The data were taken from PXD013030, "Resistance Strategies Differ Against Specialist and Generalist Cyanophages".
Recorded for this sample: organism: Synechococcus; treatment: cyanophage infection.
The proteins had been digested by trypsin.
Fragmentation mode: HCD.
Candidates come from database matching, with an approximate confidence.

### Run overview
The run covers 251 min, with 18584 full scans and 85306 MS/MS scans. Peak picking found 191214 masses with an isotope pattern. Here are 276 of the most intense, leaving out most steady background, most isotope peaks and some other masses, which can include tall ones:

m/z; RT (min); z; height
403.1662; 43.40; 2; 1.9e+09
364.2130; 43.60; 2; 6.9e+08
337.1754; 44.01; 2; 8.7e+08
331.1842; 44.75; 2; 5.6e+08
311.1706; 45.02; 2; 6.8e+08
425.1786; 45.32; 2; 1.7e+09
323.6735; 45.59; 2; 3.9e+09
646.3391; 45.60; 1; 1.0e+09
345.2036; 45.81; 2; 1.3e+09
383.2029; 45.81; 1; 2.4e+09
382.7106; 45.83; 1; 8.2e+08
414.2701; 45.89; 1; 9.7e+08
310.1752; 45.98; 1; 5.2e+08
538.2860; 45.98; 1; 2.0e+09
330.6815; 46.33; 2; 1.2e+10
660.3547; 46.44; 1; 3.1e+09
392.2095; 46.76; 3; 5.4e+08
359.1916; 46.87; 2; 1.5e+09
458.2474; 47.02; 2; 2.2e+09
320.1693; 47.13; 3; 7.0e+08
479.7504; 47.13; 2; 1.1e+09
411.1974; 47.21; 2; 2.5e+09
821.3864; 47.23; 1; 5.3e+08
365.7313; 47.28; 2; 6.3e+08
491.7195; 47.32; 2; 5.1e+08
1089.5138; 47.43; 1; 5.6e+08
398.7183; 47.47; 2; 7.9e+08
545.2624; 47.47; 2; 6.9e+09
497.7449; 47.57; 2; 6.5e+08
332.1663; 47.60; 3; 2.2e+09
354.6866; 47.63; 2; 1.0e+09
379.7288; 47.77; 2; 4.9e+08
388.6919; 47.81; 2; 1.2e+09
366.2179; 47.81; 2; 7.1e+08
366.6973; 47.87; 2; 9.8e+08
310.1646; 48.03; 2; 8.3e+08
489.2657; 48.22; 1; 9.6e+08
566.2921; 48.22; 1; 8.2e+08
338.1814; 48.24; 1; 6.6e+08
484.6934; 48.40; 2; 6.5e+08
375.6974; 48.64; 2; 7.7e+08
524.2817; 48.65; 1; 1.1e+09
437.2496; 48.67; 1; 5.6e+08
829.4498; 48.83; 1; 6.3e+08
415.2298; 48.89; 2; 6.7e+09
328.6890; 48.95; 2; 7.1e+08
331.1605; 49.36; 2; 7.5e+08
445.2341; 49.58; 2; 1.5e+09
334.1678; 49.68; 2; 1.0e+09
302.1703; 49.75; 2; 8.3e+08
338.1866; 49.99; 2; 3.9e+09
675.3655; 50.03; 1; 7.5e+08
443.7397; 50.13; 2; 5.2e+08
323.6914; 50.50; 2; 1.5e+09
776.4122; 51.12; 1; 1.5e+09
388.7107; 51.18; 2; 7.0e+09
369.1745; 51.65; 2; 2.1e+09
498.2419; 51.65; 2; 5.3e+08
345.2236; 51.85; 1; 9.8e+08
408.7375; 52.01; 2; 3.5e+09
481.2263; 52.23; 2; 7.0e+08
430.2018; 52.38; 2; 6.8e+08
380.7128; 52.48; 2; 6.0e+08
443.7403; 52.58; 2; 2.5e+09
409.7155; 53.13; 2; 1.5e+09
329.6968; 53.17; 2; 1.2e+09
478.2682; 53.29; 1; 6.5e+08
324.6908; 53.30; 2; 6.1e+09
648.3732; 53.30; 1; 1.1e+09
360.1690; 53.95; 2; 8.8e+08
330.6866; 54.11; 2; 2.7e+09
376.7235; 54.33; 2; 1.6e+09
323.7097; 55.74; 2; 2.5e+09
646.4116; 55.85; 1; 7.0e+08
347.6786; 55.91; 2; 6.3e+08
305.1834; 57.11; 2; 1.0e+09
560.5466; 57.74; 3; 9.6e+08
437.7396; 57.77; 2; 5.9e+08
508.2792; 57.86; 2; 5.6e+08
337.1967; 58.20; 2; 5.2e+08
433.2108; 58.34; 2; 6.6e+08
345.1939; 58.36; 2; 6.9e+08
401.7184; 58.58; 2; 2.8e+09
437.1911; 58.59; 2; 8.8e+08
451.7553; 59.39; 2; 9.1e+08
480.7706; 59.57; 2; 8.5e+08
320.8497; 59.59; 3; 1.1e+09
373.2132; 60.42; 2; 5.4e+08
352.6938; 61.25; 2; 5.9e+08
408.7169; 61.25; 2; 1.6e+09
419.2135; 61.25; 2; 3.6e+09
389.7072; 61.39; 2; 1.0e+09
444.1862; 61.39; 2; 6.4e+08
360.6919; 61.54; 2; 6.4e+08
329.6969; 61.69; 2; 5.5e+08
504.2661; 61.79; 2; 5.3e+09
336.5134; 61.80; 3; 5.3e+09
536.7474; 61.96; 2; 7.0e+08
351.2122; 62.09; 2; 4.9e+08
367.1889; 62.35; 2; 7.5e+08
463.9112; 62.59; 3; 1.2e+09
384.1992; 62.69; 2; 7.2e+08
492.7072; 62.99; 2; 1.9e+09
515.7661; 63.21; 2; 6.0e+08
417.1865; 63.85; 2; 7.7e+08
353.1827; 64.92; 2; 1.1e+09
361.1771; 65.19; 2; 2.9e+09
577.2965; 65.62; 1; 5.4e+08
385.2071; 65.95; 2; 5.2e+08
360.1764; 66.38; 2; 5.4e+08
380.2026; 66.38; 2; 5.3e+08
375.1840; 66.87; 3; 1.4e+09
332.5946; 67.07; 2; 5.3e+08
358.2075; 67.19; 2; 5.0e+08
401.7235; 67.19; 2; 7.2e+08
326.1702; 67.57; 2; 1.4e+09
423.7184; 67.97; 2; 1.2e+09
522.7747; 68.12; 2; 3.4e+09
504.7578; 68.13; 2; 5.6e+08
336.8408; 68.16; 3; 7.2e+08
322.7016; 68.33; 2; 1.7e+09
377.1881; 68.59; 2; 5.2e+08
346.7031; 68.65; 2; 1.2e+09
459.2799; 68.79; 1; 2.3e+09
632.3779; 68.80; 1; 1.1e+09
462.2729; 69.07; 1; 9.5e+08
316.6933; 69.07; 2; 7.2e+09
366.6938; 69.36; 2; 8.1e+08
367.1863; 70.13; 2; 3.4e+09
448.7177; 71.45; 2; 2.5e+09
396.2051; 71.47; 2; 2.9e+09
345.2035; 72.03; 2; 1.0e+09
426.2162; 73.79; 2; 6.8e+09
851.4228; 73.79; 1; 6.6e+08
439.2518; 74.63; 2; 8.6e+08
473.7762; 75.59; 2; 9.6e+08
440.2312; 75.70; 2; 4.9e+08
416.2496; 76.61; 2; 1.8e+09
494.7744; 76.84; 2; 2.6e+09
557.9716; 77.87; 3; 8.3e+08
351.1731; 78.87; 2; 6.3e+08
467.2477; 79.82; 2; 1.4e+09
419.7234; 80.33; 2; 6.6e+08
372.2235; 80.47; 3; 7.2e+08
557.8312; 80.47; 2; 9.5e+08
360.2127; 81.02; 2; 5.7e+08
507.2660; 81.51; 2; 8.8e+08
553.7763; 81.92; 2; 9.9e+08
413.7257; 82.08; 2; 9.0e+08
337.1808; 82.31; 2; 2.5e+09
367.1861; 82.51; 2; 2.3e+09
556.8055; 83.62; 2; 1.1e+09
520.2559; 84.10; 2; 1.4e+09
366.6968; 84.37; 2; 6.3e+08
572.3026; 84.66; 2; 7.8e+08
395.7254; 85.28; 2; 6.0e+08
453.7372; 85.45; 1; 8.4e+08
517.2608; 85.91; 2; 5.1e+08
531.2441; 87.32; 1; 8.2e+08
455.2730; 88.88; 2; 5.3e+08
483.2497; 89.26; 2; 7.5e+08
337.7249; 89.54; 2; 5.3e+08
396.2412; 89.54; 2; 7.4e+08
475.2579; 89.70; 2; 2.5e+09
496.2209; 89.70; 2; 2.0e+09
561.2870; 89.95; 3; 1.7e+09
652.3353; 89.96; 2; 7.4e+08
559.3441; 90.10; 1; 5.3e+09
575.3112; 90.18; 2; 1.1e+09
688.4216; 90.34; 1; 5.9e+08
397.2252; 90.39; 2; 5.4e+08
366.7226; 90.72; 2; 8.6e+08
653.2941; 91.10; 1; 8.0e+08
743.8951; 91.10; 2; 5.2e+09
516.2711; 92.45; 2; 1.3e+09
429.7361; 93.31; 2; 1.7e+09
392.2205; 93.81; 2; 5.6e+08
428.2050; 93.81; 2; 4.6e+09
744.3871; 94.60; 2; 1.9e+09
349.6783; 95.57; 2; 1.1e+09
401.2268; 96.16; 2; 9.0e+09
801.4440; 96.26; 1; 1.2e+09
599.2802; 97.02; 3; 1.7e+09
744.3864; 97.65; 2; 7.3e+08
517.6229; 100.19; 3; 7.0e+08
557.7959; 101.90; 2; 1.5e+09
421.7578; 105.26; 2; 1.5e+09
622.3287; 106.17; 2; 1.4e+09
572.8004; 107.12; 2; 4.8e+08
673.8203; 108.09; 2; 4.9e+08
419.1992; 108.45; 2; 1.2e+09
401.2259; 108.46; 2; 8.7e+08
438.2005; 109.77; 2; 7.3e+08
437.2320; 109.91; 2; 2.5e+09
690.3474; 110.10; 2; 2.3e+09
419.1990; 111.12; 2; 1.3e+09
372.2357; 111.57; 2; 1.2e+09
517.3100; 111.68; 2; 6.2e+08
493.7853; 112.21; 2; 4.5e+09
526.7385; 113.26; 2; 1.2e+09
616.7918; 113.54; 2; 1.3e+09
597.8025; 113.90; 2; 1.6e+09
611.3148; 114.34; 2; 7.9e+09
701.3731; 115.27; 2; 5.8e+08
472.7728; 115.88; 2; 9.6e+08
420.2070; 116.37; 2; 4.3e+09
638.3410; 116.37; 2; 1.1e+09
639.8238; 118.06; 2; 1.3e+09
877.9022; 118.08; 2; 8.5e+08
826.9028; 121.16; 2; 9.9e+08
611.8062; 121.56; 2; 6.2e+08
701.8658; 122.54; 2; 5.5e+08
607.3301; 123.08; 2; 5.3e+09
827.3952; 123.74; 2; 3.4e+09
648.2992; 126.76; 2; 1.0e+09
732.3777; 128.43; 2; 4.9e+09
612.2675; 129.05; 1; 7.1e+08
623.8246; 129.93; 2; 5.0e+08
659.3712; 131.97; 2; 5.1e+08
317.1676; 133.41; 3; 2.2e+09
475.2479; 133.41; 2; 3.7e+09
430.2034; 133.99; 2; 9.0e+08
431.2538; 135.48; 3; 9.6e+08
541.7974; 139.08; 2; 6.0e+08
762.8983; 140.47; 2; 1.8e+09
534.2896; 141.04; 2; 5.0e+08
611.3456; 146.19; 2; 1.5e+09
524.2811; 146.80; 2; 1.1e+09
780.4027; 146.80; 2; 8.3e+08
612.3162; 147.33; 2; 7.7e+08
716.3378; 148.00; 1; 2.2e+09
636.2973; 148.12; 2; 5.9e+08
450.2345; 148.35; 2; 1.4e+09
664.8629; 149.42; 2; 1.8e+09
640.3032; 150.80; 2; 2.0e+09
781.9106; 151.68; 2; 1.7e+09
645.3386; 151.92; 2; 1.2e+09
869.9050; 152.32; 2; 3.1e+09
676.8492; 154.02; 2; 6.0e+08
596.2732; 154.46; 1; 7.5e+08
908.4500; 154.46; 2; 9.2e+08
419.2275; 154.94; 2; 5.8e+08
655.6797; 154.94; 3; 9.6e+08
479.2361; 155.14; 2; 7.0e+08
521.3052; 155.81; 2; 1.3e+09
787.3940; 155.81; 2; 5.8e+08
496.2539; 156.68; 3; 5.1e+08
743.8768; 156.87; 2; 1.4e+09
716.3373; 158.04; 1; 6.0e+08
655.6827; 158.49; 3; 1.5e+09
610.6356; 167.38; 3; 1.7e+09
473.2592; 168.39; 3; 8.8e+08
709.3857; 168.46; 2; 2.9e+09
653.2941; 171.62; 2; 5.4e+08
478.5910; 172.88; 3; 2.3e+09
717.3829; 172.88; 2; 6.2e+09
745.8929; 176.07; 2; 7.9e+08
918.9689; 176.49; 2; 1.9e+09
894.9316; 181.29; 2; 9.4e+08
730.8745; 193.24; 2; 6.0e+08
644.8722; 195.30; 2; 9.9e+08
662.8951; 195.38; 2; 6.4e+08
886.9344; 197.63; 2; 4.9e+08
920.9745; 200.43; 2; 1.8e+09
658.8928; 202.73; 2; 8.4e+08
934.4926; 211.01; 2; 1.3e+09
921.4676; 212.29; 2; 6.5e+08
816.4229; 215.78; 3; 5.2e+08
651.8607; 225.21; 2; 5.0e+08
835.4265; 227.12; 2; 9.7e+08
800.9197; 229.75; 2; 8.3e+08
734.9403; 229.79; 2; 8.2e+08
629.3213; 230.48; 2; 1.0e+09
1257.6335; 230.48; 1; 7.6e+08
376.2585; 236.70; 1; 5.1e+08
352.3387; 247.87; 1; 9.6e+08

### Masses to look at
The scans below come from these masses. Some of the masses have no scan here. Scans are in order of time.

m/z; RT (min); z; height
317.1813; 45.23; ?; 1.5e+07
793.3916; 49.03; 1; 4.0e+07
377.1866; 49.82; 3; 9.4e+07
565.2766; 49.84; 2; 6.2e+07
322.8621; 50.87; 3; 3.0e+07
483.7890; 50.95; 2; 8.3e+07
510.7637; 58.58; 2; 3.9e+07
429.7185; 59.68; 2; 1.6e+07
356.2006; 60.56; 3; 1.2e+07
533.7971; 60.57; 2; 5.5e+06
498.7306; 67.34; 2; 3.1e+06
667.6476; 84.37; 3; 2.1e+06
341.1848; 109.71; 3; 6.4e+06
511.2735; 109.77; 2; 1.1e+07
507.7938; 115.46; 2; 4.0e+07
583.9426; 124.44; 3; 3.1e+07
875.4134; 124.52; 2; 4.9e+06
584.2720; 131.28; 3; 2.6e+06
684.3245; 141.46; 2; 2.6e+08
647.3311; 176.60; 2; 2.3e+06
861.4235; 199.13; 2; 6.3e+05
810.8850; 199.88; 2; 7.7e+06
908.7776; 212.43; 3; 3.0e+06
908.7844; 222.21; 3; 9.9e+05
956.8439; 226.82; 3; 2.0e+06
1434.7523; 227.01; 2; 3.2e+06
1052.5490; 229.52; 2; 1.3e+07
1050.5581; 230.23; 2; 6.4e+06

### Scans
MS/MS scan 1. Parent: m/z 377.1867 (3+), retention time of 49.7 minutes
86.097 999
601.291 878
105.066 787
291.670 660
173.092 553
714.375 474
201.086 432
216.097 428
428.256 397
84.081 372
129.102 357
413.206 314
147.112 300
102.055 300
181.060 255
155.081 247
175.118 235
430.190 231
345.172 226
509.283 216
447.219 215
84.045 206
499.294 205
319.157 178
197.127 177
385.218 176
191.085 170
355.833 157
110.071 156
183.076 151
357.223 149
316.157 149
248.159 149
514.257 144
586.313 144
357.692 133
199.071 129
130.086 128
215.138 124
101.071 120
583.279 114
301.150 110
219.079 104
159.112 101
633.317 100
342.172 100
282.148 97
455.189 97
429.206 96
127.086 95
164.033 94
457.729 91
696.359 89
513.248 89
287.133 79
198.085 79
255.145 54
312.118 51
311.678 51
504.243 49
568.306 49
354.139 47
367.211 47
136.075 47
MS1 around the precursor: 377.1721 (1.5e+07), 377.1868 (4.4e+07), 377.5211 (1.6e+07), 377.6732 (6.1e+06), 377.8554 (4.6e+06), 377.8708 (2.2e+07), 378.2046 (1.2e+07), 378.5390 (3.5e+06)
Interpretation: SQAEISEHTK - high
Annotation: 84.045 is imm E-H2O | 84.081 is imm K-NH3 | 86.097 is imm L/I | 101.071 is imm Q | 102.055 is imm E | 110.071 is imm H | 129.102 is y1-H2O | 130.086 is y1-NH3 | 147.112 is y1 | 198.085 is b2-H2O | 199.071 is b2-NH3 | 216.097 is b2 | 248.159 is y2 | 287.133 is b3 | 301.150 is y5^2 | 354.139 is int(SEH) | 357.692 is y6^2 | 367.211 is y3-H2O | 385.218 is y3 | 413.206 is y7-H2O^2 | 455.189 is int(SEHT) | 457.729 is y8^2 | 513.248 is y9-NH3^2 | 514.257 is y4 | 583.279 is y5-H2O | 601.291 is y5 | 696.359 is y6-H2O | 714.375 is y6

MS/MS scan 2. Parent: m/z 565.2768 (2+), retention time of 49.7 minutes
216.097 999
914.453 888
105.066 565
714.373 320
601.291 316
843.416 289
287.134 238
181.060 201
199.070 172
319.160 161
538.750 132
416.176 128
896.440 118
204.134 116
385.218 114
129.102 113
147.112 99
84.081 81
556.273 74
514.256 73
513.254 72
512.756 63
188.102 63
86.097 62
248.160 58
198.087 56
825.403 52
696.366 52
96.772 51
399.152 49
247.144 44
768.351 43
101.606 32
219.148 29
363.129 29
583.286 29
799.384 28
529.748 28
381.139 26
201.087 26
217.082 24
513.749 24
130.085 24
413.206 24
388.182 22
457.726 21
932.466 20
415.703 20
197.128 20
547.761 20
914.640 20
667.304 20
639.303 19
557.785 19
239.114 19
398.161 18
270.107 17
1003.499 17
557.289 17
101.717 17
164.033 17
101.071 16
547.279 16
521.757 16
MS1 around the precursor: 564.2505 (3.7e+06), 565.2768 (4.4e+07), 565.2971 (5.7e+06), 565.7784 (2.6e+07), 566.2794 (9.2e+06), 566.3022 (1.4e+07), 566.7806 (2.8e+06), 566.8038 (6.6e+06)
Same neutral mass as scan 1, at another charge and at about the same time. The peaks in common include that scan's b3, y1, y2, y3, y4, y5, y6 and y8^2.
Interpretation: SQAEISEHTK - high
Annotation: 84.081 is imm K-NH3 | 86.097 is imm L/I | 101.071 is imm Q | 129.102 is y1-H2O | 130.085 is y1-NH3 | 147.112 is y1 | 188.102 is a2 | 198.087 is b2-H2O | 199.070 is b2-NH3 | 201.087 is int(AE) | 216.097 is b2 | 217.082 is int(SE) | 239.114 is int(HT) | 248.160 is y2 | 270.107 is b3-NH3 | 287.134 is b3 | 385.218 is y3 | 388.182 is a4 | 398.161 is b4-H2O | 399.152 is b4-NH3 | 413.206 is y7-H2O^2 | 416.176 is b4 | 457.726 is y8^2 | 512.756 is y9-H2O^2 | 513.254 is y9-H2O^2 M+1 | 514.256 is y4 | 521.757 is y9^2 | 556.273 is precursor-H2O^2 | 583.286 is y5-H2O | 601.291 is y5 | 696.366 is y6-H2O | 714.373 is y6 | 825.403 is y7-H2O | 843.416 is y7 | 896.440 is y8-H2O | 914.453 is y8

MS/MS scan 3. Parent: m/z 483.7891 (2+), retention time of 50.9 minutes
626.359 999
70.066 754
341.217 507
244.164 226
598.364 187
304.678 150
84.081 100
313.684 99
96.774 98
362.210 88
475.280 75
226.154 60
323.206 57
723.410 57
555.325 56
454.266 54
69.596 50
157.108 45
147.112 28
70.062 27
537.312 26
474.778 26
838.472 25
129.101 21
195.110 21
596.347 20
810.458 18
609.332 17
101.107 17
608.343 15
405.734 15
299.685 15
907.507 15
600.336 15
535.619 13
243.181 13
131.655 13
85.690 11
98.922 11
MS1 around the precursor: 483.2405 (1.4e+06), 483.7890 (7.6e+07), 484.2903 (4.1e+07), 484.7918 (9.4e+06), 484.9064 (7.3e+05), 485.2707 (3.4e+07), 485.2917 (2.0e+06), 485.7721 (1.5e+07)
Interpretation: RPITSAPPK - high
Annotation: 70.066 is imm P | 84.081 is imm K-NH3 | 101.107 is imm K | 129.101 is y1-H2O | 147.112 is y1 | 195.110 is int(PP) | 226.154 is y2-H2O | 244.164 is y2 | 304.678 is b6-H2O^2 | 313.684 is b6^2 | 323.206 is y3-H2O | 341.217 is y3 | 362.210 is b7^2 | 405.734 is y8^2 | 474.778 is precursor-H2O^2 | 475.280 is precursor-NH3^2 | 537.312 is b5-H2O | 555.325 is b5 | 598.364 is a6 | 600.336 is y6 | 608.343 is b6-H2O | 609.332 is b6-NH3 | 626.359 is b6 | 723.410 is b7 | 810.458 is y8

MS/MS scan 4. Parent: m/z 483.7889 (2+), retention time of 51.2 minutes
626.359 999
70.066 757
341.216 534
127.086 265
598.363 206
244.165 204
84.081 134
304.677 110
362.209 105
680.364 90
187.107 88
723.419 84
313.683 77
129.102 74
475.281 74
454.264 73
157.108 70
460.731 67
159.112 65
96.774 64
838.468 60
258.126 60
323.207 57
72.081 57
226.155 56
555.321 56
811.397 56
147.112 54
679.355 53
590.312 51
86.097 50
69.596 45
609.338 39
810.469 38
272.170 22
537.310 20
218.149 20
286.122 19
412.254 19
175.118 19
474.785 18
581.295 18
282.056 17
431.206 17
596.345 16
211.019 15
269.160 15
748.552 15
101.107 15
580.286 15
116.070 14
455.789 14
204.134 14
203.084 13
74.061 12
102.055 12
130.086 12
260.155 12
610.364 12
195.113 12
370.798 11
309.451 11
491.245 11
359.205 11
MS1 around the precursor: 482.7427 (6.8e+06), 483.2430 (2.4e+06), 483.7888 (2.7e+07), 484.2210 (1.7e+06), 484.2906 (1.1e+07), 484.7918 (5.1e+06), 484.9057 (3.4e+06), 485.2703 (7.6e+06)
Same precursor as scan 3 and at about the same time. The peaks in common include that scan's b5, b6, b6^2, b7^2, y1, y2, y3 and y8.
Interpretation: RPITSAPPK - high
Annotation: 70.066 is imm P | 74.061 is imm T | 84.081 is imm K-NH3 | 86.097 is imm L/I | 101.107 is imm K | 129.102 is y1-H2O | 130.086 is y1-NH3 | 147.112 is y1 | 195.113 is int(PP) | 226.155 is y2-H2O | 244.165 is y2 | 269.160 is b5-H2O^2 | 304.677 is b6-H2O^2 | 313.683 is b6^2 | 323.207 is y3-H2O | 341.216 is y3 | 362.209 is b7^2 | 412.254 is y4 | 474.785 is precursor-H2O^2 | 537.310 is b5-H2O | 555.321 is b5 | 598.363 is a6 | 609.338 is b6-NH3 | 626.359 is b6 | 810.469 is y8

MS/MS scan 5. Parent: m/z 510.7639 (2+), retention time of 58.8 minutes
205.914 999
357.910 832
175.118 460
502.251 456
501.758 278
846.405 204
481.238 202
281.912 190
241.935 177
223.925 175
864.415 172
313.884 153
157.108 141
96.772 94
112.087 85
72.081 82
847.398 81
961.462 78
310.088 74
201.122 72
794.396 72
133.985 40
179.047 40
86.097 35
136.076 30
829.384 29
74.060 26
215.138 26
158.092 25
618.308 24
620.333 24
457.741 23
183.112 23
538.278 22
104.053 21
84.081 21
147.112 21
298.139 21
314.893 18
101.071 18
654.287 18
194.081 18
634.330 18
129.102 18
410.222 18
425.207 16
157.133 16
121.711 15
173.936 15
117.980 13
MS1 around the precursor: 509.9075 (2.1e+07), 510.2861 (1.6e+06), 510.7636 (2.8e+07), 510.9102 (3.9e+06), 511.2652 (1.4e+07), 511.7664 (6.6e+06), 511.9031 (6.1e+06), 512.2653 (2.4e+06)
Interpretation: no confident match

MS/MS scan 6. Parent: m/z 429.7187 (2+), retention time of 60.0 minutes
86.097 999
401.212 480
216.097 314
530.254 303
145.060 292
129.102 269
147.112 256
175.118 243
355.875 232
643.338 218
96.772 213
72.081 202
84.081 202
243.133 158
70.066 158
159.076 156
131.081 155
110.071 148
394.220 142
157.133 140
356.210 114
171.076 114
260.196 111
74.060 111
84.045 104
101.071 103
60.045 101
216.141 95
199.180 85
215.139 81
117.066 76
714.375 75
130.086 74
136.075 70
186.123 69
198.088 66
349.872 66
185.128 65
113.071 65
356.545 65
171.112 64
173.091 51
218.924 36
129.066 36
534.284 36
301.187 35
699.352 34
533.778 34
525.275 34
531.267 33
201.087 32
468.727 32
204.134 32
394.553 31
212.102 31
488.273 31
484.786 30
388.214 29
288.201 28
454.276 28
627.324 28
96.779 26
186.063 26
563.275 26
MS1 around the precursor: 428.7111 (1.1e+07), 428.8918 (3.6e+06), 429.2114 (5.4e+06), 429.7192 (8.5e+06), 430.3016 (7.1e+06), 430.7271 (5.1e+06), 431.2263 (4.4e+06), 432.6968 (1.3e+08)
Interpretation: SGALEPER - high
Annotation: 60.045 is a1 | 70.066 is imm P | 84.045 is imm E-H2O | 86.097 is imm L/I | 101.071 is int(GA-CO) | 117.066 is a2 | 129.066 is int(GA) | 145.060 is b2 | 157.133 is int(AL-CO) | 175.118 is y1 | 185.128 is int(AL) | 198.088 is b3-H2O | 215.139 is int(LE-CO) | 216.097 is b3 | 243.133 is int(LE) | 401.212 is y3 | 530.254 is y4 | 643.338 is y5 | 714.375 is y6

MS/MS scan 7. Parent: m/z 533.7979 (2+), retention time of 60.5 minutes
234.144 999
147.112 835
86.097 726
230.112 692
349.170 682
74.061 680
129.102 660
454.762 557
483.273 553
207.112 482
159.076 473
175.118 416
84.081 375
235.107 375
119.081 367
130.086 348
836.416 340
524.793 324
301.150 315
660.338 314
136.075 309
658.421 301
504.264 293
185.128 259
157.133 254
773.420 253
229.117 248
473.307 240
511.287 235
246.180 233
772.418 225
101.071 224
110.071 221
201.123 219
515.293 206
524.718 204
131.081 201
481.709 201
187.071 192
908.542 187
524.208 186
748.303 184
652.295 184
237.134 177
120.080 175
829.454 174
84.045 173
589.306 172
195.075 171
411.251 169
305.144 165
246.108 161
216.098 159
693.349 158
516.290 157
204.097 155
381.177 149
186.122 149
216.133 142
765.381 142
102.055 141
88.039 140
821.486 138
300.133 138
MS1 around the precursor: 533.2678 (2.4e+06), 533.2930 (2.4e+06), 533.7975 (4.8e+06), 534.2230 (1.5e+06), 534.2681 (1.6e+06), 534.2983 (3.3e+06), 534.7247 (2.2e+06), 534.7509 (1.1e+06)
Interpretation: TGSYK(+57.02)VQVK - fairly high
Annotation: 74.061 is a1 | 84.045 is imm Q-NH3 | 84.081 is imm K-NH3 | 101.071 is imm Q | 129.102 is y1-H2O | 130.086 is y1-NH3 | 131.081 is a2 | 136.075 is imm Y | 147.112 is y1 | 159.076 is b2 | 246.108 is b3 | 246.180 is y2 | 411.251 is y6^2 | 454.762 is y7^2 | 473.307 is y4 | 483.273 is y8^2 | 524.793 is precursor-H2O^2 | 658.421 is y5 | 693.349 is b6 | 821.486 is y6

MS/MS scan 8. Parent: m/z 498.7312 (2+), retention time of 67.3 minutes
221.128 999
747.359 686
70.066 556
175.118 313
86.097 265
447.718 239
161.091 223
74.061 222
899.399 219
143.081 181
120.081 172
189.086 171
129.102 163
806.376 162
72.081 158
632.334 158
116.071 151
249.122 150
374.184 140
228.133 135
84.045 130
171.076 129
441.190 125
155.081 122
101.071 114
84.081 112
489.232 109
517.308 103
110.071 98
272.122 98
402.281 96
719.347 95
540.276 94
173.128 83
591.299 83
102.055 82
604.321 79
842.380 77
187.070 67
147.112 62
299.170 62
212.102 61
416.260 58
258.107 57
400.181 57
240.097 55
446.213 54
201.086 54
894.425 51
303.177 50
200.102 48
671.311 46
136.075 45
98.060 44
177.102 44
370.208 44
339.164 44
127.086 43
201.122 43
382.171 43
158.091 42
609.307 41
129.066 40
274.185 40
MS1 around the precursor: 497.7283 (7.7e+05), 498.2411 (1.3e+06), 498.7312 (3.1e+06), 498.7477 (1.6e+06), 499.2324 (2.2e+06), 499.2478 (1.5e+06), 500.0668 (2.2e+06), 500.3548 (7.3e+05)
Interpretation: PGGNMYTTR - fairly high
Annotation: 70.066 is imm P | 74.061 is imm T | 127.086 is a2 | 136.075 is imm Y | 155.081 is b2 | 158.091 is y1-NH3 | 175.118 is y1 | 212.102 is b3 | 540.276 is y4 | 671.311 is y5 | 842.380 is y7 | 899.399 is y8

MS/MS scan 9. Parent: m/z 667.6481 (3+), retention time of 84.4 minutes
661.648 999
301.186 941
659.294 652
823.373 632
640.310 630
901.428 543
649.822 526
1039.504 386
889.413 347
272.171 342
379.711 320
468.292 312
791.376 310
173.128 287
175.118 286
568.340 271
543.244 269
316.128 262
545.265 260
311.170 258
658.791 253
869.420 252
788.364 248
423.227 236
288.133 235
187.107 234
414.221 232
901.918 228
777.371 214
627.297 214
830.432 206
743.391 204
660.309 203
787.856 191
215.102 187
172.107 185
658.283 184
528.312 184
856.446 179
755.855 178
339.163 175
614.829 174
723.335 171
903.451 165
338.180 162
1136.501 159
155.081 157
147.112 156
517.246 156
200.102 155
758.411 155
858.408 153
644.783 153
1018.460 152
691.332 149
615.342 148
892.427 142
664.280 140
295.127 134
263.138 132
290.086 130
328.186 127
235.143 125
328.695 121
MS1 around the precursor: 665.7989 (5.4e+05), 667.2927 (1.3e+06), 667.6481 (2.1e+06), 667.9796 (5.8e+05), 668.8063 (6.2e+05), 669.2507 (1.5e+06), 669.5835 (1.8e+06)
Interpretation: QAGVAEM(+15.99)PEATEDEPVRR - fairly high
Annotation: 172.107 is a2 | 175.118 is y1 | 200.102 is b2 | 328.695 is y5^2 | 338.180 is b4-H2O | 339.163 is b4-NH3 | 649.822 is y11^2 | 661.648 is precursor-H2O^3 | 691.332 is y12-CH4SO^2 | 723.335 is y12^2 | 755.855 is y13-CH4SO^2 | 787.856 is y13^2 | 788.364 is y13^2 M+1 | 791.376 is y14-CH4SO^2 | 823.373 is y14^2 | 869.420 is y16-CH4SO^2 | 901.428 is y16^2

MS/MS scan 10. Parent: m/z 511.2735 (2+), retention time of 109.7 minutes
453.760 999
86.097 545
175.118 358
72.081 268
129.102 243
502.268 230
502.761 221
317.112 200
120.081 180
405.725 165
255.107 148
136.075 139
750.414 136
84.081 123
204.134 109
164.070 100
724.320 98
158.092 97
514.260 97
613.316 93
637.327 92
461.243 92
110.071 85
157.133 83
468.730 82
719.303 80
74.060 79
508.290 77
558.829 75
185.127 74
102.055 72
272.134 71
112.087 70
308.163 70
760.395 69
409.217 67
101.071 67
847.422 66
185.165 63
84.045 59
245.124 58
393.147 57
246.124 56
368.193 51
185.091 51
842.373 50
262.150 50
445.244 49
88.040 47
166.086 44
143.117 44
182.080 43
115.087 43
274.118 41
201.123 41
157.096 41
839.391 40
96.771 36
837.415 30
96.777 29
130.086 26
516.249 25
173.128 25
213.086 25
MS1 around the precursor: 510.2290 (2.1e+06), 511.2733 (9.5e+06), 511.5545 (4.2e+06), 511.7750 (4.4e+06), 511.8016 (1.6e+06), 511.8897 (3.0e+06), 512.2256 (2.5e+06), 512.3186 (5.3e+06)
Interpretation: DRLEVFSR - high
Annotation: 72.081 is imm V | 84.045 is imm E-H2O | 86.097 is imm L/I | 88.040 is a1 | 102.055 is imm E | 112.087 is imm R-NH3 | 120.081 is imm F | 158.092 is y1-NH3 | 175.118 is y1 | 245.124 is y2-NH3 | 255.107 is b2-NH3 | 262.150 is y2 | 272.134 is b2 | 368.193 is b3-NH3 | 409.217 is y3 | 445.244 is y7-NH3^2 | 453.760 is y7^2 | 502.268 is precursor-H2O^2 | 502.761 is precursor-NH3^2 | 508.290 is y4 | 514.260 is b4 | 637.327 is y5 | 750.414 is y6 | 760.395 is b6 | 847.422 is b7

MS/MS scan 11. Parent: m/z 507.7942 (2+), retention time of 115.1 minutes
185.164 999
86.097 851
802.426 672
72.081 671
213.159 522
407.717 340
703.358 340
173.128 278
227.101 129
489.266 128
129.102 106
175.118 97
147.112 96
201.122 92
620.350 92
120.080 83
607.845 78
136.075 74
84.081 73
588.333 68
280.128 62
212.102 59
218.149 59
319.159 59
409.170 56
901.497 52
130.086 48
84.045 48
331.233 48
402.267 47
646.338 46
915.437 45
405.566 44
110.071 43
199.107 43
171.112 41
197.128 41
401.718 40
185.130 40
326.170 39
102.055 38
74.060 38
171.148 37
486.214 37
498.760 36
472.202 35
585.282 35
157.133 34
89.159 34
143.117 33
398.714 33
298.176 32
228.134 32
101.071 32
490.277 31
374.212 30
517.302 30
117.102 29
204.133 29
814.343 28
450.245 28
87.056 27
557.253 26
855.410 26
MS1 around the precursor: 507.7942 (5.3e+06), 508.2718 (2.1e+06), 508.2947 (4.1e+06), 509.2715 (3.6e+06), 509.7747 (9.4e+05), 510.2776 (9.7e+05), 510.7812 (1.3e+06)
Interpretation: LVVGEDALAK - high
Annotation: 72.081 is imm V | 84.045 is imm E-H2O | 84.081 is imm K-NH3 | 86.097 is imm L/I | 102.055 is imm E | 129.102 is y1-H2O | 130.086 is y1-NH3 | 147.112 is y1 | 185.164 is a2 | 201.122 is y2-NH3 | 213.159 is b2 | 218.149 is y2 | 331.233 is y3 | 401.718 is y8^2 | 402.267 is y4 | 646.338 is y6 | 703.358 is y7 | 802.426 is y8 | 901.497 is y9

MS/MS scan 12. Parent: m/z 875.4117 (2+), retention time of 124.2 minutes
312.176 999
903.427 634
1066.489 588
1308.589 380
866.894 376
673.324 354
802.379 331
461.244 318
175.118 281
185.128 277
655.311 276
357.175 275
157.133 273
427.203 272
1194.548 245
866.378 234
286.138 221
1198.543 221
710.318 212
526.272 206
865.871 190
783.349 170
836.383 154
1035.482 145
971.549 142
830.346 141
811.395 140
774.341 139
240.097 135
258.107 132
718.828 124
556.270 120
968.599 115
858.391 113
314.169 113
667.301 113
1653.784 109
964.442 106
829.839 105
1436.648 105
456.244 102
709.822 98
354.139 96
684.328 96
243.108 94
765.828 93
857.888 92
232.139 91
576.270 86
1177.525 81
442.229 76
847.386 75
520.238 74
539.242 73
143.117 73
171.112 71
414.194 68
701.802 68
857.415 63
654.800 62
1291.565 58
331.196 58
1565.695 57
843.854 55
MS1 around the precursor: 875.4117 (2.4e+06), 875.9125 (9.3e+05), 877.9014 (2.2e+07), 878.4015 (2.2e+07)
Interpretation: ALEQNQYTFEVDHR - high
Annotation: 157.133 is a2 | 175.118 is y1 | 185.128 is b2 | 240.097 is int(EQ-H2O) | 243.108 is int(QN) | 258.107 is int(EQ) | 312.176 is y2 | 314.169 is b3 | 427.203 is y3 | 442.229 is b4 | 526.272 is y4 | 539.242 is b5-NH3 | 556.270 is b5 | 654.800 is y10^2 | 655.311 is y5 | 667.301 is b6-NH3 | 684.328 is b6 | 709.822 is y11-H2O^2 | 710.318 is y11-NH3^2 | 718.828 is y11^2 | 774.341 is y12-H2O^2 | 783.349 is y12^2 | 802.379 is y6 | 847.386 is b7 | 866.894 is precursor-NH3^2 | 903.427 is y7 | 1066.489 is y8 | 1177.525 is y9-NH3 | 1194.548 is y9 | 1291.565 is y10-NH3 | 1308.589 is y10 | 1436.648 is y11 | 1565.695 is y12

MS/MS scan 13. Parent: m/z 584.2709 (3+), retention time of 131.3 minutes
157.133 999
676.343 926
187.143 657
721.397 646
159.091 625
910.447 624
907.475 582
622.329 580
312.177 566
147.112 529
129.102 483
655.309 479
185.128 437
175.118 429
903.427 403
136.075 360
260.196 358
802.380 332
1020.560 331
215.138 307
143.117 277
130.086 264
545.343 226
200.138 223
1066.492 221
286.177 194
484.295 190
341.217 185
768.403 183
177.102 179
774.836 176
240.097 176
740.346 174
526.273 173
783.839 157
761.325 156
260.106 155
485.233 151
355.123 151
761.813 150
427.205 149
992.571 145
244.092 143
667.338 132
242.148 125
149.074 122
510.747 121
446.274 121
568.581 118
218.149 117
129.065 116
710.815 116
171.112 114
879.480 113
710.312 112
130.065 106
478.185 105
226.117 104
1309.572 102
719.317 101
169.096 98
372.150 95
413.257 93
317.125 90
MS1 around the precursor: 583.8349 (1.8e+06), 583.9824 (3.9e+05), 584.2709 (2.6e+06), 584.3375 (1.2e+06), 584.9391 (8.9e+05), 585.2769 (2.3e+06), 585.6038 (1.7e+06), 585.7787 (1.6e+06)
Against scan 12, the neutral mass is about 0.98 Da heavier. Recurring here: scan 12's y1, y2, y3, y4, y5, y6, y7 and y8. Moved by the same mass, divided by the ion's charge: that scan's y10 to 1309.572, y11^2 to 719.317, y12^2 to 783.839.
Interpretation: ALEQN(+0.98)QYTFEVDHR - medium; else ALEQNQ(+0.98)YTFEVDHR - very low; else ALEQ(+0.98)NQYTFEVDHR - very low
Annotation under the best match: 136.075 is imm Y | 157.133 is a2 | 175.118 is y1 | 185.128 is b2 | 286.177 is a3 | 312.177 is y2 | 372.150 is int(QN(+0.98)Q) | 427.205 is y3 | 526.273 is y4 | 655.309 is y5 | 710.312 is y11-H2O^2 | 710.815 is y11-NH3^2 | 719.317 is y11^2 | 774.836 is y12-H2O^2 | 783.839 is y12^2 | 802.380 is y6 | 903.427 is y7 | 1066.492 is y8 | 1309.572 is y10

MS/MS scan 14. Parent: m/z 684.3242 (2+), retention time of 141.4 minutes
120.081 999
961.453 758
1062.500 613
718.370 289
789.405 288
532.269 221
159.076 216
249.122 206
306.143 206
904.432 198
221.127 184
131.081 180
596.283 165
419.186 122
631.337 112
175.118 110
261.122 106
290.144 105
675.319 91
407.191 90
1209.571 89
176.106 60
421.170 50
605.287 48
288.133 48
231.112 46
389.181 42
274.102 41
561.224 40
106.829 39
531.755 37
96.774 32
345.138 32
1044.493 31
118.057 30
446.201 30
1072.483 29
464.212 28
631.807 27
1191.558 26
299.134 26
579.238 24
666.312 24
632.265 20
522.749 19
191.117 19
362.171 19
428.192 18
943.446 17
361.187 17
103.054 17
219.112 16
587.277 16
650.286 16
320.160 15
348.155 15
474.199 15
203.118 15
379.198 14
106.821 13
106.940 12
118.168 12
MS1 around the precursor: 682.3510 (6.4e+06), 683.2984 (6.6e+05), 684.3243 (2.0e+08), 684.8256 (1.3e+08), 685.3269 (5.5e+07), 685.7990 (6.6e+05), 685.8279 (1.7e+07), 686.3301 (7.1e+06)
Interpretation: SAFTGDASVLEDR - high
Annotation: 120.081 is imm F | 131.081 is a2 | 159.076 is b2 | 175.118 is y1 | 191.117 is int(AF-CO) | 219.112 is int(AF) | 221.127 is int(FT-CO) | 231.112 is int(FT-H2O) | 249.122 is int(FT) | 274.102 is int(TGD) | 288.133 is b3-H2O | 290.144 is y2 | 306.143 is b3 | 320.160 is int(AFT) | 345.138 is int(TGDA) | 379.198 is a4 | 389.181 is b4-H2O | 407.191 is b4 | 419.186 is y3 | 421.170 is int(FTGD) | 446.201 is b5-H2O | 464.212 is b5 | 522.749 is y10-H2O^2 | 531.755 is y10^2 | 532.269 is y4 | 561.224 is b6-H2O | 579.238 is b6 | 596.283 is y11-H2O^2 | 605.287 is y11^2 | 631.337 is y5 | 631.807 is y12-H2O^2 | 632.265 is b7-H2O | 675.319 is precursor-H2O^2 | 718.370 is y6 | 789.405 is y7 | 904.432 is y8 | 943.446 is y9-H2O | 961.453 is y9 | 1044.493 is y10-H2O | 1062.500 is y10 | 1191.558 is y11-H2O | 1209.571 is y11

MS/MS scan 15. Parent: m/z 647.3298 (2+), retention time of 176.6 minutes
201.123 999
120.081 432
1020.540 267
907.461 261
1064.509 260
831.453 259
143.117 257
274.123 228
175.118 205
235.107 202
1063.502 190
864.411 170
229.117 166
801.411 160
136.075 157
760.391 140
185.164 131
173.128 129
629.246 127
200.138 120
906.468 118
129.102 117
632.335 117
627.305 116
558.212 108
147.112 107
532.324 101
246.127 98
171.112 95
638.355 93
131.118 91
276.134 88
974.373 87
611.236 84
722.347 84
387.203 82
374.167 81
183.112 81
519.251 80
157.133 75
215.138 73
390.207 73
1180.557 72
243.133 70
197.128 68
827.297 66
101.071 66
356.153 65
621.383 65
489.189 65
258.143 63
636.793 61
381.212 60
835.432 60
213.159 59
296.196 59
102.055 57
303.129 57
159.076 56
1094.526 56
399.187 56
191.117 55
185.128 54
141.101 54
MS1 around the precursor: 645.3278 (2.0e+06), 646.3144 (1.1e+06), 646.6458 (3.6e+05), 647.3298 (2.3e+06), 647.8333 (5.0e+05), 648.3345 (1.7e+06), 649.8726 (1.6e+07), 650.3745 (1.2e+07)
Interpretation: IC(+57.02)LFQLESGAR - fairly high
Annotation: 101.071 is imm Q | 102.055 is imm E | 120.081 is imm F | 175.118 is y1 | 246.127 is a2 | 274.123 is b2 | 387.203 is b3 | 390.207 is y4 | 519.251 is y5 | 632.335 is y6 | 760.391 is y7 | 907.461 is y8 | 1020.540 is y9 | 1180.557 is y10

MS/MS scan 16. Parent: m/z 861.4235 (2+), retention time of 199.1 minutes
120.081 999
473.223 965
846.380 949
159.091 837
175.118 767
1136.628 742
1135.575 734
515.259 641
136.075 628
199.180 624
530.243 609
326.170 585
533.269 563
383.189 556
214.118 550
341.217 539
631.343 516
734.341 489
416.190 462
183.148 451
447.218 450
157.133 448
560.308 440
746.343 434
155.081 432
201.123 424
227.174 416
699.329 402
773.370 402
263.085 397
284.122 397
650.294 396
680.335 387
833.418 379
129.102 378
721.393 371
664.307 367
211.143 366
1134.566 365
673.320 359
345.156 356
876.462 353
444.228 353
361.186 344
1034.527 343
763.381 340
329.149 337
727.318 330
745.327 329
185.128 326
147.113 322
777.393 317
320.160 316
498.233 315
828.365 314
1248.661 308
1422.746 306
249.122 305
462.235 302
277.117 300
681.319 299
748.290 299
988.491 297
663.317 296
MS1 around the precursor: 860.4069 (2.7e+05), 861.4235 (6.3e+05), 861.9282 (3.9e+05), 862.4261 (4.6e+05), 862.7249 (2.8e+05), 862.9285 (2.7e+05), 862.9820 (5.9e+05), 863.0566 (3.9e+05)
Interpretation: LINYC(+57.02)LVTGGTGPLDE - high
Annotation: 136.075 is imm Y | 199.180 is a2 | 227.174 is b2 | 263.085 is y2 | 326.170 is int(PLD) | 341.217 is b3 | 383.189 is int(GPLD) | 473.223 is y4 | 530.243 is y5 | 664.307 is b5 | 727.318 is y8-H2O | 745.327 is y8 | 777.393 is b6 | 828.365 is y9-H2O | 846.380 is y9 | 876.462 is b7 | 1034.527 is b9

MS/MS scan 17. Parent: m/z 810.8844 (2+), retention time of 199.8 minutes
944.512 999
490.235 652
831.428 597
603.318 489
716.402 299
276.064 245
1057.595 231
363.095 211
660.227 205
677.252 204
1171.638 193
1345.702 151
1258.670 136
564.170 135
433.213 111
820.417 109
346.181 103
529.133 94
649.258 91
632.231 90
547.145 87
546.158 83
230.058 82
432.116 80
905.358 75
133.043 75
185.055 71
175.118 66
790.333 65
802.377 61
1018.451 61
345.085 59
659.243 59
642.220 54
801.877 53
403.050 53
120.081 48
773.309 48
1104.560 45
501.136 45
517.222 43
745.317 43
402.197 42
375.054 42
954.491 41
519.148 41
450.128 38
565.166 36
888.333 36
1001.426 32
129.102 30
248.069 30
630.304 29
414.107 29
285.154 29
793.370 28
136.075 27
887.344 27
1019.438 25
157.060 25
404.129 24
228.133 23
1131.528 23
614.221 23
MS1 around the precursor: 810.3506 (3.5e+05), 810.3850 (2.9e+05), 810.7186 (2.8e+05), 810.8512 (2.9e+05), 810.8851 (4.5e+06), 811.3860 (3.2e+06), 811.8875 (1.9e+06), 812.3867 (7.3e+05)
Interpretation: C(+57.02)DSSNILDILGSGNR - high
Annotation: 133.043 is a1 | 175.118 is y1 | 228.133 is int(NI) | 248.069 is a2 | 276.064 is b2 | 345.085 is b3-H2O | 346.181 is y3 | 363.095 is b3 | 402.197 is int(SSNI) | 432.116 is b4-H2O | 433.213 is y4 | 450.128 is b4 | 490.235 is y5 | 546.158 is b5-H2O | 547.145 is b5-NH3 | 564.170 is b5 | 603.318 is y6 | 649.258 is a6 | 659.243 is b6-H2O | 660.227 is b6-NH3 | 677.252 is b6 | 716.402 is y7 | 773.309 is b7-NH3 | 790.333 is b7 | 801.877 is precursor-H2O^2 | 802.377 is precursor-H2O^2 M+1 | 831.428 is y8 | 887.344 is b8-H2O | 888.333 is b8-NH3 | 905.358 is b8 | 944.512 is y9 | 1001.426 is b9-NH3 | 1018.451 is b9 | 1057.595 is y10 | 1131.528 is b10 | 1171.638 is y11 | 1258.670 is y12 | 1345.702 is y13

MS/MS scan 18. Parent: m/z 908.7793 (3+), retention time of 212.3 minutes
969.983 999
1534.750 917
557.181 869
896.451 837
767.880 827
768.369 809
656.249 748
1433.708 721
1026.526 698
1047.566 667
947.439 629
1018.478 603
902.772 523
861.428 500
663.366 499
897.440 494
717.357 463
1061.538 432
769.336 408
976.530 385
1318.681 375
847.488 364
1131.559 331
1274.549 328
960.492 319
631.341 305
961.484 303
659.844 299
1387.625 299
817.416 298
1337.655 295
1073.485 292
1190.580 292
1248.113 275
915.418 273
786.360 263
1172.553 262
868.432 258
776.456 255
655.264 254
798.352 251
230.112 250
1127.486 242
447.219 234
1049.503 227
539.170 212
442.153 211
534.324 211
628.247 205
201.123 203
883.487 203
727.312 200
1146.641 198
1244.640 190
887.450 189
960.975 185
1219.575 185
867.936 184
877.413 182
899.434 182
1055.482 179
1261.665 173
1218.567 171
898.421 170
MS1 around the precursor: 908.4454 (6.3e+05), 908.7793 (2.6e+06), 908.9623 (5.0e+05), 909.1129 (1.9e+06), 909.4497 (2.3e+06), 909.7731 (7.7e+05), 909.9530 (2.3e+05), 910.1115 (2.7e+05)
Interpretation: QTGGDDVLFGTVTN(+0.98)GDVAEAIESATKK - high
Annotation: 201.123 is int(TV) | 230.112 is b2 | 442.153 is b5-NH3 | 534.324 is y5 | 557.181 is b6-NH3 | 631.341 is y12^2 | 655.264 is b7-H2O | 656.249 is b7-NH3 | 659.844 is y13^2 | 663.366 is y6 | 717.357 is y14^2 | 767.880 is y15^2 | 769.336 is b8-NH3 | 776.456 is y7 | 786.360 is b8 | 817.416 is y16^2 | 847.488 is y8 | 867.936 is y17^2 | 868.432 is y17^2 M+1 | 887.450 is y18-H2O^2 | 896.451 is y18^2 | 902.772 is precursor-H2O^3 | 915.418 is b9-H2O | 960.975 is y19-H2O^2 | 961.484 is y19-H2O^2 M+1 | 969.983 is y19^2 | 976.530 is y9 | 1026.526 is y20^2 | 1047.566 is y10 | 1073.485 is b11-H2O | 1146.641 is y11 | 1172.553 is b12-H2O | 1190.580 is b12 | 1244.640 is y12-NH3 | 1248.113 is y25^2 | 1261.665 is y12 | 1318.681 is y13 | 1433.708 is y14 | 1534.750 is y15

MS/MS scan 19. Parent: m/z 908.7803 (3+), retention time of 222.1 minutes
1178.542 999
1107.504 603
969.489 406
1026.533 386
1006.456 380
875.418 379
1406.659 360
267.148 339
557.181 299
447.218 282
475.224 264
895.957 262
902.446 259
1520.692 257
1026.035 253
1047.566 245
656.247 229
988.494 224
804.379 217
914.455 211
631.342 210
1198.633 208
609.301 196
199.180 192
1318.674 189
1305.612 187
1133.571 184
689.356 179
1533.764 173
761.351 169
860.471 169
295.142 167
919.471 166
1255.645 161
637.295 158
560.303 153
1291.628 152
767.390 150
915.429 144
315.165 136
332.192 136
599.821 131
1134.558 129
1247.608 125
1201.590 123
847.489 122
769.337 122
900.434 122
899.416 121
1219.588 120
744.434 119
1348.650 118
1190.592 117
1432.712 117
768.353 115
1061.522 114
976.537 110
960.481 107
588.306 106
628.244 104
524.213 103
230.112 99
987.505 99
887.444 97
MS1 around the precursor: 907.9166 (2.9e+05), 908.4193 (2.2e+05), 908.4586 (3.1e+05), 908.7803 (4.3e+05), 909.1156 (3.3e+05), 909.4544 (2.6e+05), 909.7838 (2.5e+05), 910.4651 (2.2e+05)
Interpretation: QTGGDDVLFGTVTNGDVAEAIESATKK picked at isotope +1 - fairly high
Annotation: 230.112 is b2 | 315.165 is int(VTN) | 332.192 is y6^2 | 557.181 is b6-NH3 | 631.342 is y12^2 | 656.247 is b7-NH3 | 767.390 is y15^2 | 768.353 is b8-H2O | 769.337 is b8-NH3 | 847.489 is y8 | 887.444 is y18-NH3^2 | 895.957 is y18^2 | 902.446 is precursor-H2O^3 | 915.429 is b9-H2O | 960.481 is y19-H2O^2 | 969.489 is y19^2 | 976.537 is y9 | 1026.035 is y20^2 | 1026.533 is y20^2 M+1 | 1047.566 is y10 | 1190.592 is b12 | 1247.608 is y25^2 | 1291.628 is b13 | 1318.674 is y13 | 1432.712 is y14 | 1533.764 is y15

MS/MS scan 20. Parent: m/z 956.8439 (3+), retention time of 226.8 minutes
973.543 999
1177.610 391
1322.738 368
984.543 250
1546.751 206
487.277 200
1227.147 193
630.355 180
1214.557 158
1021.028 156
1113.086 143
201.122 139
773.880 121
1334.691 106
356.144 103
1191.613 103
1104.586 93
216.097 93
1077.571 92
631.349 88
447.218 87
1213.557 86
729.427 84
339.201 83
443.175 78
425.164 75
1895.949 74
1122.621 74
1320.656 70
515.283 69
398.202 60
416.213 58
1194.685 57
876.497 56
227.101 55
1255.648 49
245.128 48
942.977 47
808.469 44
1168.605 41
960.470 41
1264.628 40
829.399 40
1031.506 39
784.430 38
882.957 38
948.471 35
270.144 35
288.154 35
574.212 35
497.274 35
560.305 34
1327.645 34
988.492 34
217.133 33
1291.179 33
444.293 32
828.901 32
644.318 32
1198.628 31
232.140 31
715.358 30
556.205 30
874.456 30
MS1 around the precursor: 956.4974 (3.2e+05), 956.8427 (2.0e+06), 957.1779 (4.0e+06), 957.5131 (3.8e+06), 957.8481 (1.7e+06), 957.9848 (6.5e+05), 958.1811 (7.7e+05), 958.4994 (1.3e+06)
Interpretation: SLSQVEALRPLQPEESMPFVGEVLGR - fairly high
Annotation: 201.122 is b2 | 216.097 is int(SQ) | 217.133 is int(PF-CO) | 227.101 is int(PE) | 232.140 is y2 | 245.128 is int(PF) | 270.144 is b3-H2O | 288.154 is b3 | 339.201 is int(PLQ) | 356.144 is int(PEE) | 398.202 is b4-H2O | 416.213 is b4 | 443.175 is int(PEES) | 444.293 is y4 | 487.277 is y9^2 | 497.274 is b5-H2O | 515.283 is b5 | 630.355 is y6 | 644.318 is b6 | 715.358 is b7 | 729.427 is y7 | 773.880 is y14^2 | 828.901 is y15-H2O^2 | 829.399 is y15-NH3^2 | 876.497 is y8 | 882.957 is b16^2 | 942.977 is y17^2 | 948.471 is b17^2 | 973.543 is y9 | 984.543 is b9 | 988.492 is b18-NH3^2 | 1021.028 is y18^2 | 1077.571 is y19^2 | 1104.586 is y10 | 1113.086 is y20^2 | 1168.605 is y21-H2O^2 | 1177.610 is y21^2 | 1191.613 is y11 | 1194.685 is b11 | 1227.147 is y22^2 | 1291.179 is y23^2 | 1320.656 is y12 | 1322.738 is b12 | 1334.691 is y24^2 | 1546.751 is y14 | 1895.949 is b17

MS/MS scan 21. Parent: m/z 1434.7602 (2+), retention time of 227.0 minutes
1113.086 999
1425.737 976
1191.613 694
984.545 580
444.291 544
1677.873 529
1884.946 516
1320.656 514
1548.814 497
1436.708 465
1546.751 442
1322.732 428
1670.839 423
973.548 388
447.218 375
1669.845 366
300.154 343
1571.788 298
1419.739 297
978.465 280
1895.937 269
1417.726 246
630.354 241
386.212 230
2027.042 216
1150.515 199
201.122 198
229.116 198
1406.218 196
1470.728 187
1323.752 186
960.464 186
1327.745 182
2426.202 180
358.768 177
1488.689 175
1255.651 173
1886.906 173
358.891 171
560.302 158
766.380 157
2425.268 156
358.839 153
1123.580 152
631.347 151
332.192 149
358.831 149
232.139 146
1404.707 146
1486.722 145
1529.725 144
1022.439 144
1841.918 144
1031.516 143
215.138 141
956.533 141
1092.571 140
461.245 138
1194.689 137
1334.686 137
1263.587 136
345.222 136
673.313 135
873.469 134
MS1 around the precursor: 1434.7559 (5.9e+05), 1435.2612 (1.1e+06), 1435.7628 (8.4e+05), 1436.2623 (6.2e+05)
The same neutral mass as scan 20, in a different charge state and at about the same time. The peaks in common include scan 20's y4, y6, y9, y11, y12, y14, y20^2 and y24^2.
Interpretation: SLSQVEALRPLQPEESMPFVGEVLGR - fairly high
Annotation: 201.122 is b2 | 229.116 is int(VE) | 232.139 is y2 | 300.154 is int(VEA) | 345.222 is y3 | 444.291 is y4 | 630.354 is y6 | 973.548 is y9 | 984.545 is b9 | 1113.086 is y20^2 | 1191.613 is y11 | 1194.689 is b11 | 1320.656 is y12 | 1322.732 is b12 | 1334.686 is y24^2 | 1425.737 is precursor-H2O^2 | 1529.725 is y14-NH3 | 1546.751 is y14 | 1677.873 is b15 | 1884.946 is y17 | 1895.937 is b17

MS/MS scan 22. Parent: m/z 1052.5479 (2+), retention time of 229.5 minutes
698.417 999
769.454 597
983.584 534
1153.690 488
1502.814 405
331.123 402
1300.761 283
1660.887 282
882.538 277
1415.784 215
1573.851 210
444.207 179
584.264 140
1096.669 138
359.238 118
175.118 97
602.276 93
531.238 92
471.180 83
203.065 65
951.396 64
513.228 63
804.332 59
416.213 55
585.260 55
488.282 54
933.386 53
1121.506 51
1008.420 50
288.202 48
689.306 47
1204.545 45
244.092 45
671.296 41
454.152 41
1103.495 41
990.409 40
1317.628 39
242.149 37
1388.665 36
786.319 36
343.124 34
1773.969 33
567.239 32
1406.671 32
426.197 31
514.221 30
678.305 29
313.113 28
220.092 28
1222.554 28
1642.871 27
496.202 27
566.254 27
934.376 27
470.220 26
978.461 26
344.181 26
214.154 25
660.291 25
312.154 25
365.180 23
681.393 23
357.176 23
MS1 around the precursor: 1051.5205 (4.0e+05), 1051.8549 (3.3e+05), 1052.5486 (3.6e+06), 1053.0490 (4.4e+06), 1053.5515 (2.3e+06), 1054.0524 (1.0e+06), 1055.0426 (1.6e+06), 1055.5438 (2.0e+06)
Interpretation: SDQLSASDFGLTLAPLEALR - high
Annotation: 175.118 is y1 | 203.065 is b2 | 214.154 is int(QL-CO) | 242.149 is int(QL) | 244.092 is int(DQ) | 288.202 is y2 | 313.113 is b3-H2O | 331.123 is b3 | 357.176 is int(DQL) | 359.238 is y3 | 416.213 is a4 | 426.197 is b4-H2O | 444.207 is b4 | 488.282 is y4 | 513.228 is b5-H2O | 531.238 is b5 | 584.264 is b6-H2O | 602.276 is b6 | 671.296 is b7-H2O | 681.393 is y6-NH3 | 689.306 is b7 | 698.417 is y6 | 769.454 is y7 | 786.319 is b8-H2O | 804.332 is b8 | 882.538 is y8 | 933.386 is b9-H2O | 934.376 is b9-NH3 | 951.396 is b9 | 983.584 is y9 | 990.409 is b10-H2O | 1008.420 is b10 | 1096.669 is y10 | 1103.495 is b11-H2O | 1121.506 is b11 | 1153.690 is y11 | 1204.545 is b12-H2O | 1222.554 is b12 | 1300.761 is y12 | 1317.628 is b13-H2O | 1388.665 is b14-H2O | 1406.671 is b14 | 1415.784 is y13 | 1502.814 is y14 | 1573.851 is y15 | 1642.871 is y16-H2O | 1660.887 is y16 | 1773.969 is y17

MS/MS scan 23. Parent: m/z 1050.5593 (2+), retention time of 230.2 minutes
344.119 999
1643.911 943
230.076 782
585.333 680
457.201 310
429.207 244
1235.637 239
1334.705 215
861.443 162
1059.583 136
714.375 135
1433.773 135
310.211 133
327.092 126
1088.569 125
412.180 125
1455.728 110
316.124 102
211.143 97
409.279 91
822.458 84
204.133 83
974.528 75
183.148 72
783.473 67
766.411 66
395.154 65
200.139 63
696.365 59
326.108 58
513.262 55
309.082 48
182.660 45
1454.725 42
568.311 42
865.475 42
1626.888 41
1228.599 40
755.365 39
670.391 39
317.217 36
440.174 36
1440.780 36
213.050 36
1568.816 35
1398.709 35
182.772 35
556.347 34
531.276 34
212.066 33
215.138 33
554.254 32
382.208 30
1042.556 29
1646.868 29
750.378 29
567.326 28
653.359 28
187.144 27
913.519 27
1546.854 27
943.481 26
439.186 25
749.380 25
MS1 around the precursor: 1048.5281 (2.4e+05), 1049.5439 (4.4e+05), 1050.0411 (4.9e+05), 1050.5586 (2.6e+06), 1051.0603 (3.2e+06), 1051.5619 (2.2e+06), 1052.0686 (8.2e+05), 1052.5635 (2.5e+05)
Interpretation: DNNIPIVVFNLFEPGNIGK - high
Annotation: 183.148 is int(IP-CO) | 204.133 is y2 | 211.143 is int(IP) | 212.066 is b2-H2O | 213.050 is b2-NH3 | 230.076 is b2 | 310.211 is int(PIV) | 316.124 is a3 | 317.217 is y3 | 326.108 is b3-H2O | 327.092 is b3-NH3 | 344.119 is b3 | 382.208 is int(PGNI) | 409.279 is int(PIVV) | 429.207 is a4 | 440.174 is b4-NH3 | 457.201 is b4 | 554.254 is b5 | 556.347 is int(PIVVF) | 568.311 is y6-NH3 | 585.333 is y6 | 670.391 is int(PIVVFN) | 696.365 is y7-H2O | 714.375 is y7 | 749.380 is b7-NH3 | 766.411 is b7 | 822.458 is y15^2 | 861.443 is y8 | 865.475 is b8 | 974.528 is y9 | 1088.569 is y10 | 1235.637 is y11 | 1334.705 is y12 | 1433.773 is y13 | 1546.854 is y14 | 1626.888 is y15-NH3 | 1643.911 is y15

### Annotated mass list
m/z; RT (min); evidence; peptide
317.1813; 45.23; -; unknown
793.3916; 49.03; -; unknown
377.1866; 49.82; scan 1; SQAEISEHTK
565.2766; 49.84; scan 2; SQAEISEHTK
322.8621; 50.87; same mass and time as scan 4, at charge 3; RPITSAPPK
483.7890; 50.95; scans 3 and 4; RPITSAPPK
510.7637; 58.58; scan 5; unknown
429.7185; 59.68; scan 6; SGALEPER
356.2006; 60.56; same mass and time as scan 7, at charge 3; TGSYK(+57.02)VQVK
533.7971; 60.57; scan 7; TGSYK(+57.02)VQVK
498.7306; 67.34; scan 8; PGGNMYTTR
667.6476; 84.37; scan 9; QAGVAEM(+15.99)PEATEDEPVRR
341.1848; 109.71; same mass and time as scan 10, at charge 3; DRLEVFSR
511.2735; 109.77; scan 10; DRLEVFSR
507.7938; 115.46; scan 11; LVVGEDALAK
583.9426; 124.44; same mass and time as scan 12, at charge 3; ALEQNQYTFEVDHR
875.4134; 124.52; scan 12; ALEQNQYTFEVDHR
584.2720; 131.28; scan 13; ALEQN(+0.98)QYTFEVDHR (site uncertain)
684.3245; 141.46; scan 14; SAFTGDASVLEDR
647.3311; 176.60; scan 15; IC(+57.02)LFQLESGAR
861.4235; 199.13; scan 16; LINYC(+57.02)LVTGGTGPLDE
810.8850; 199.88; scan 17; C(+57.02)DSSNILDILGSGNR
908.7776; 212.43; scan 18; QTGGDDVLFGTVTN(+0.98)GDVAEAIESATKK
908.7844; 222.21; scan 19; QTGGDDVLFGTVTNGDVAEAIESATKK picked at isotope +1
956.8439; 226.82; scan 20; SLSQVEALRPLQPEESMPFVGEVLGR
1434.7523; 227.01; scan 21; SLSQVEALRPLQPEESMPFVGEVLGR
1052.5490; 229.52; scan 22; SDQLSASDFGLTLAPLEALR
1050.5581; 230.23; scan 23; DNNIPIVVFNLFEPGNIGK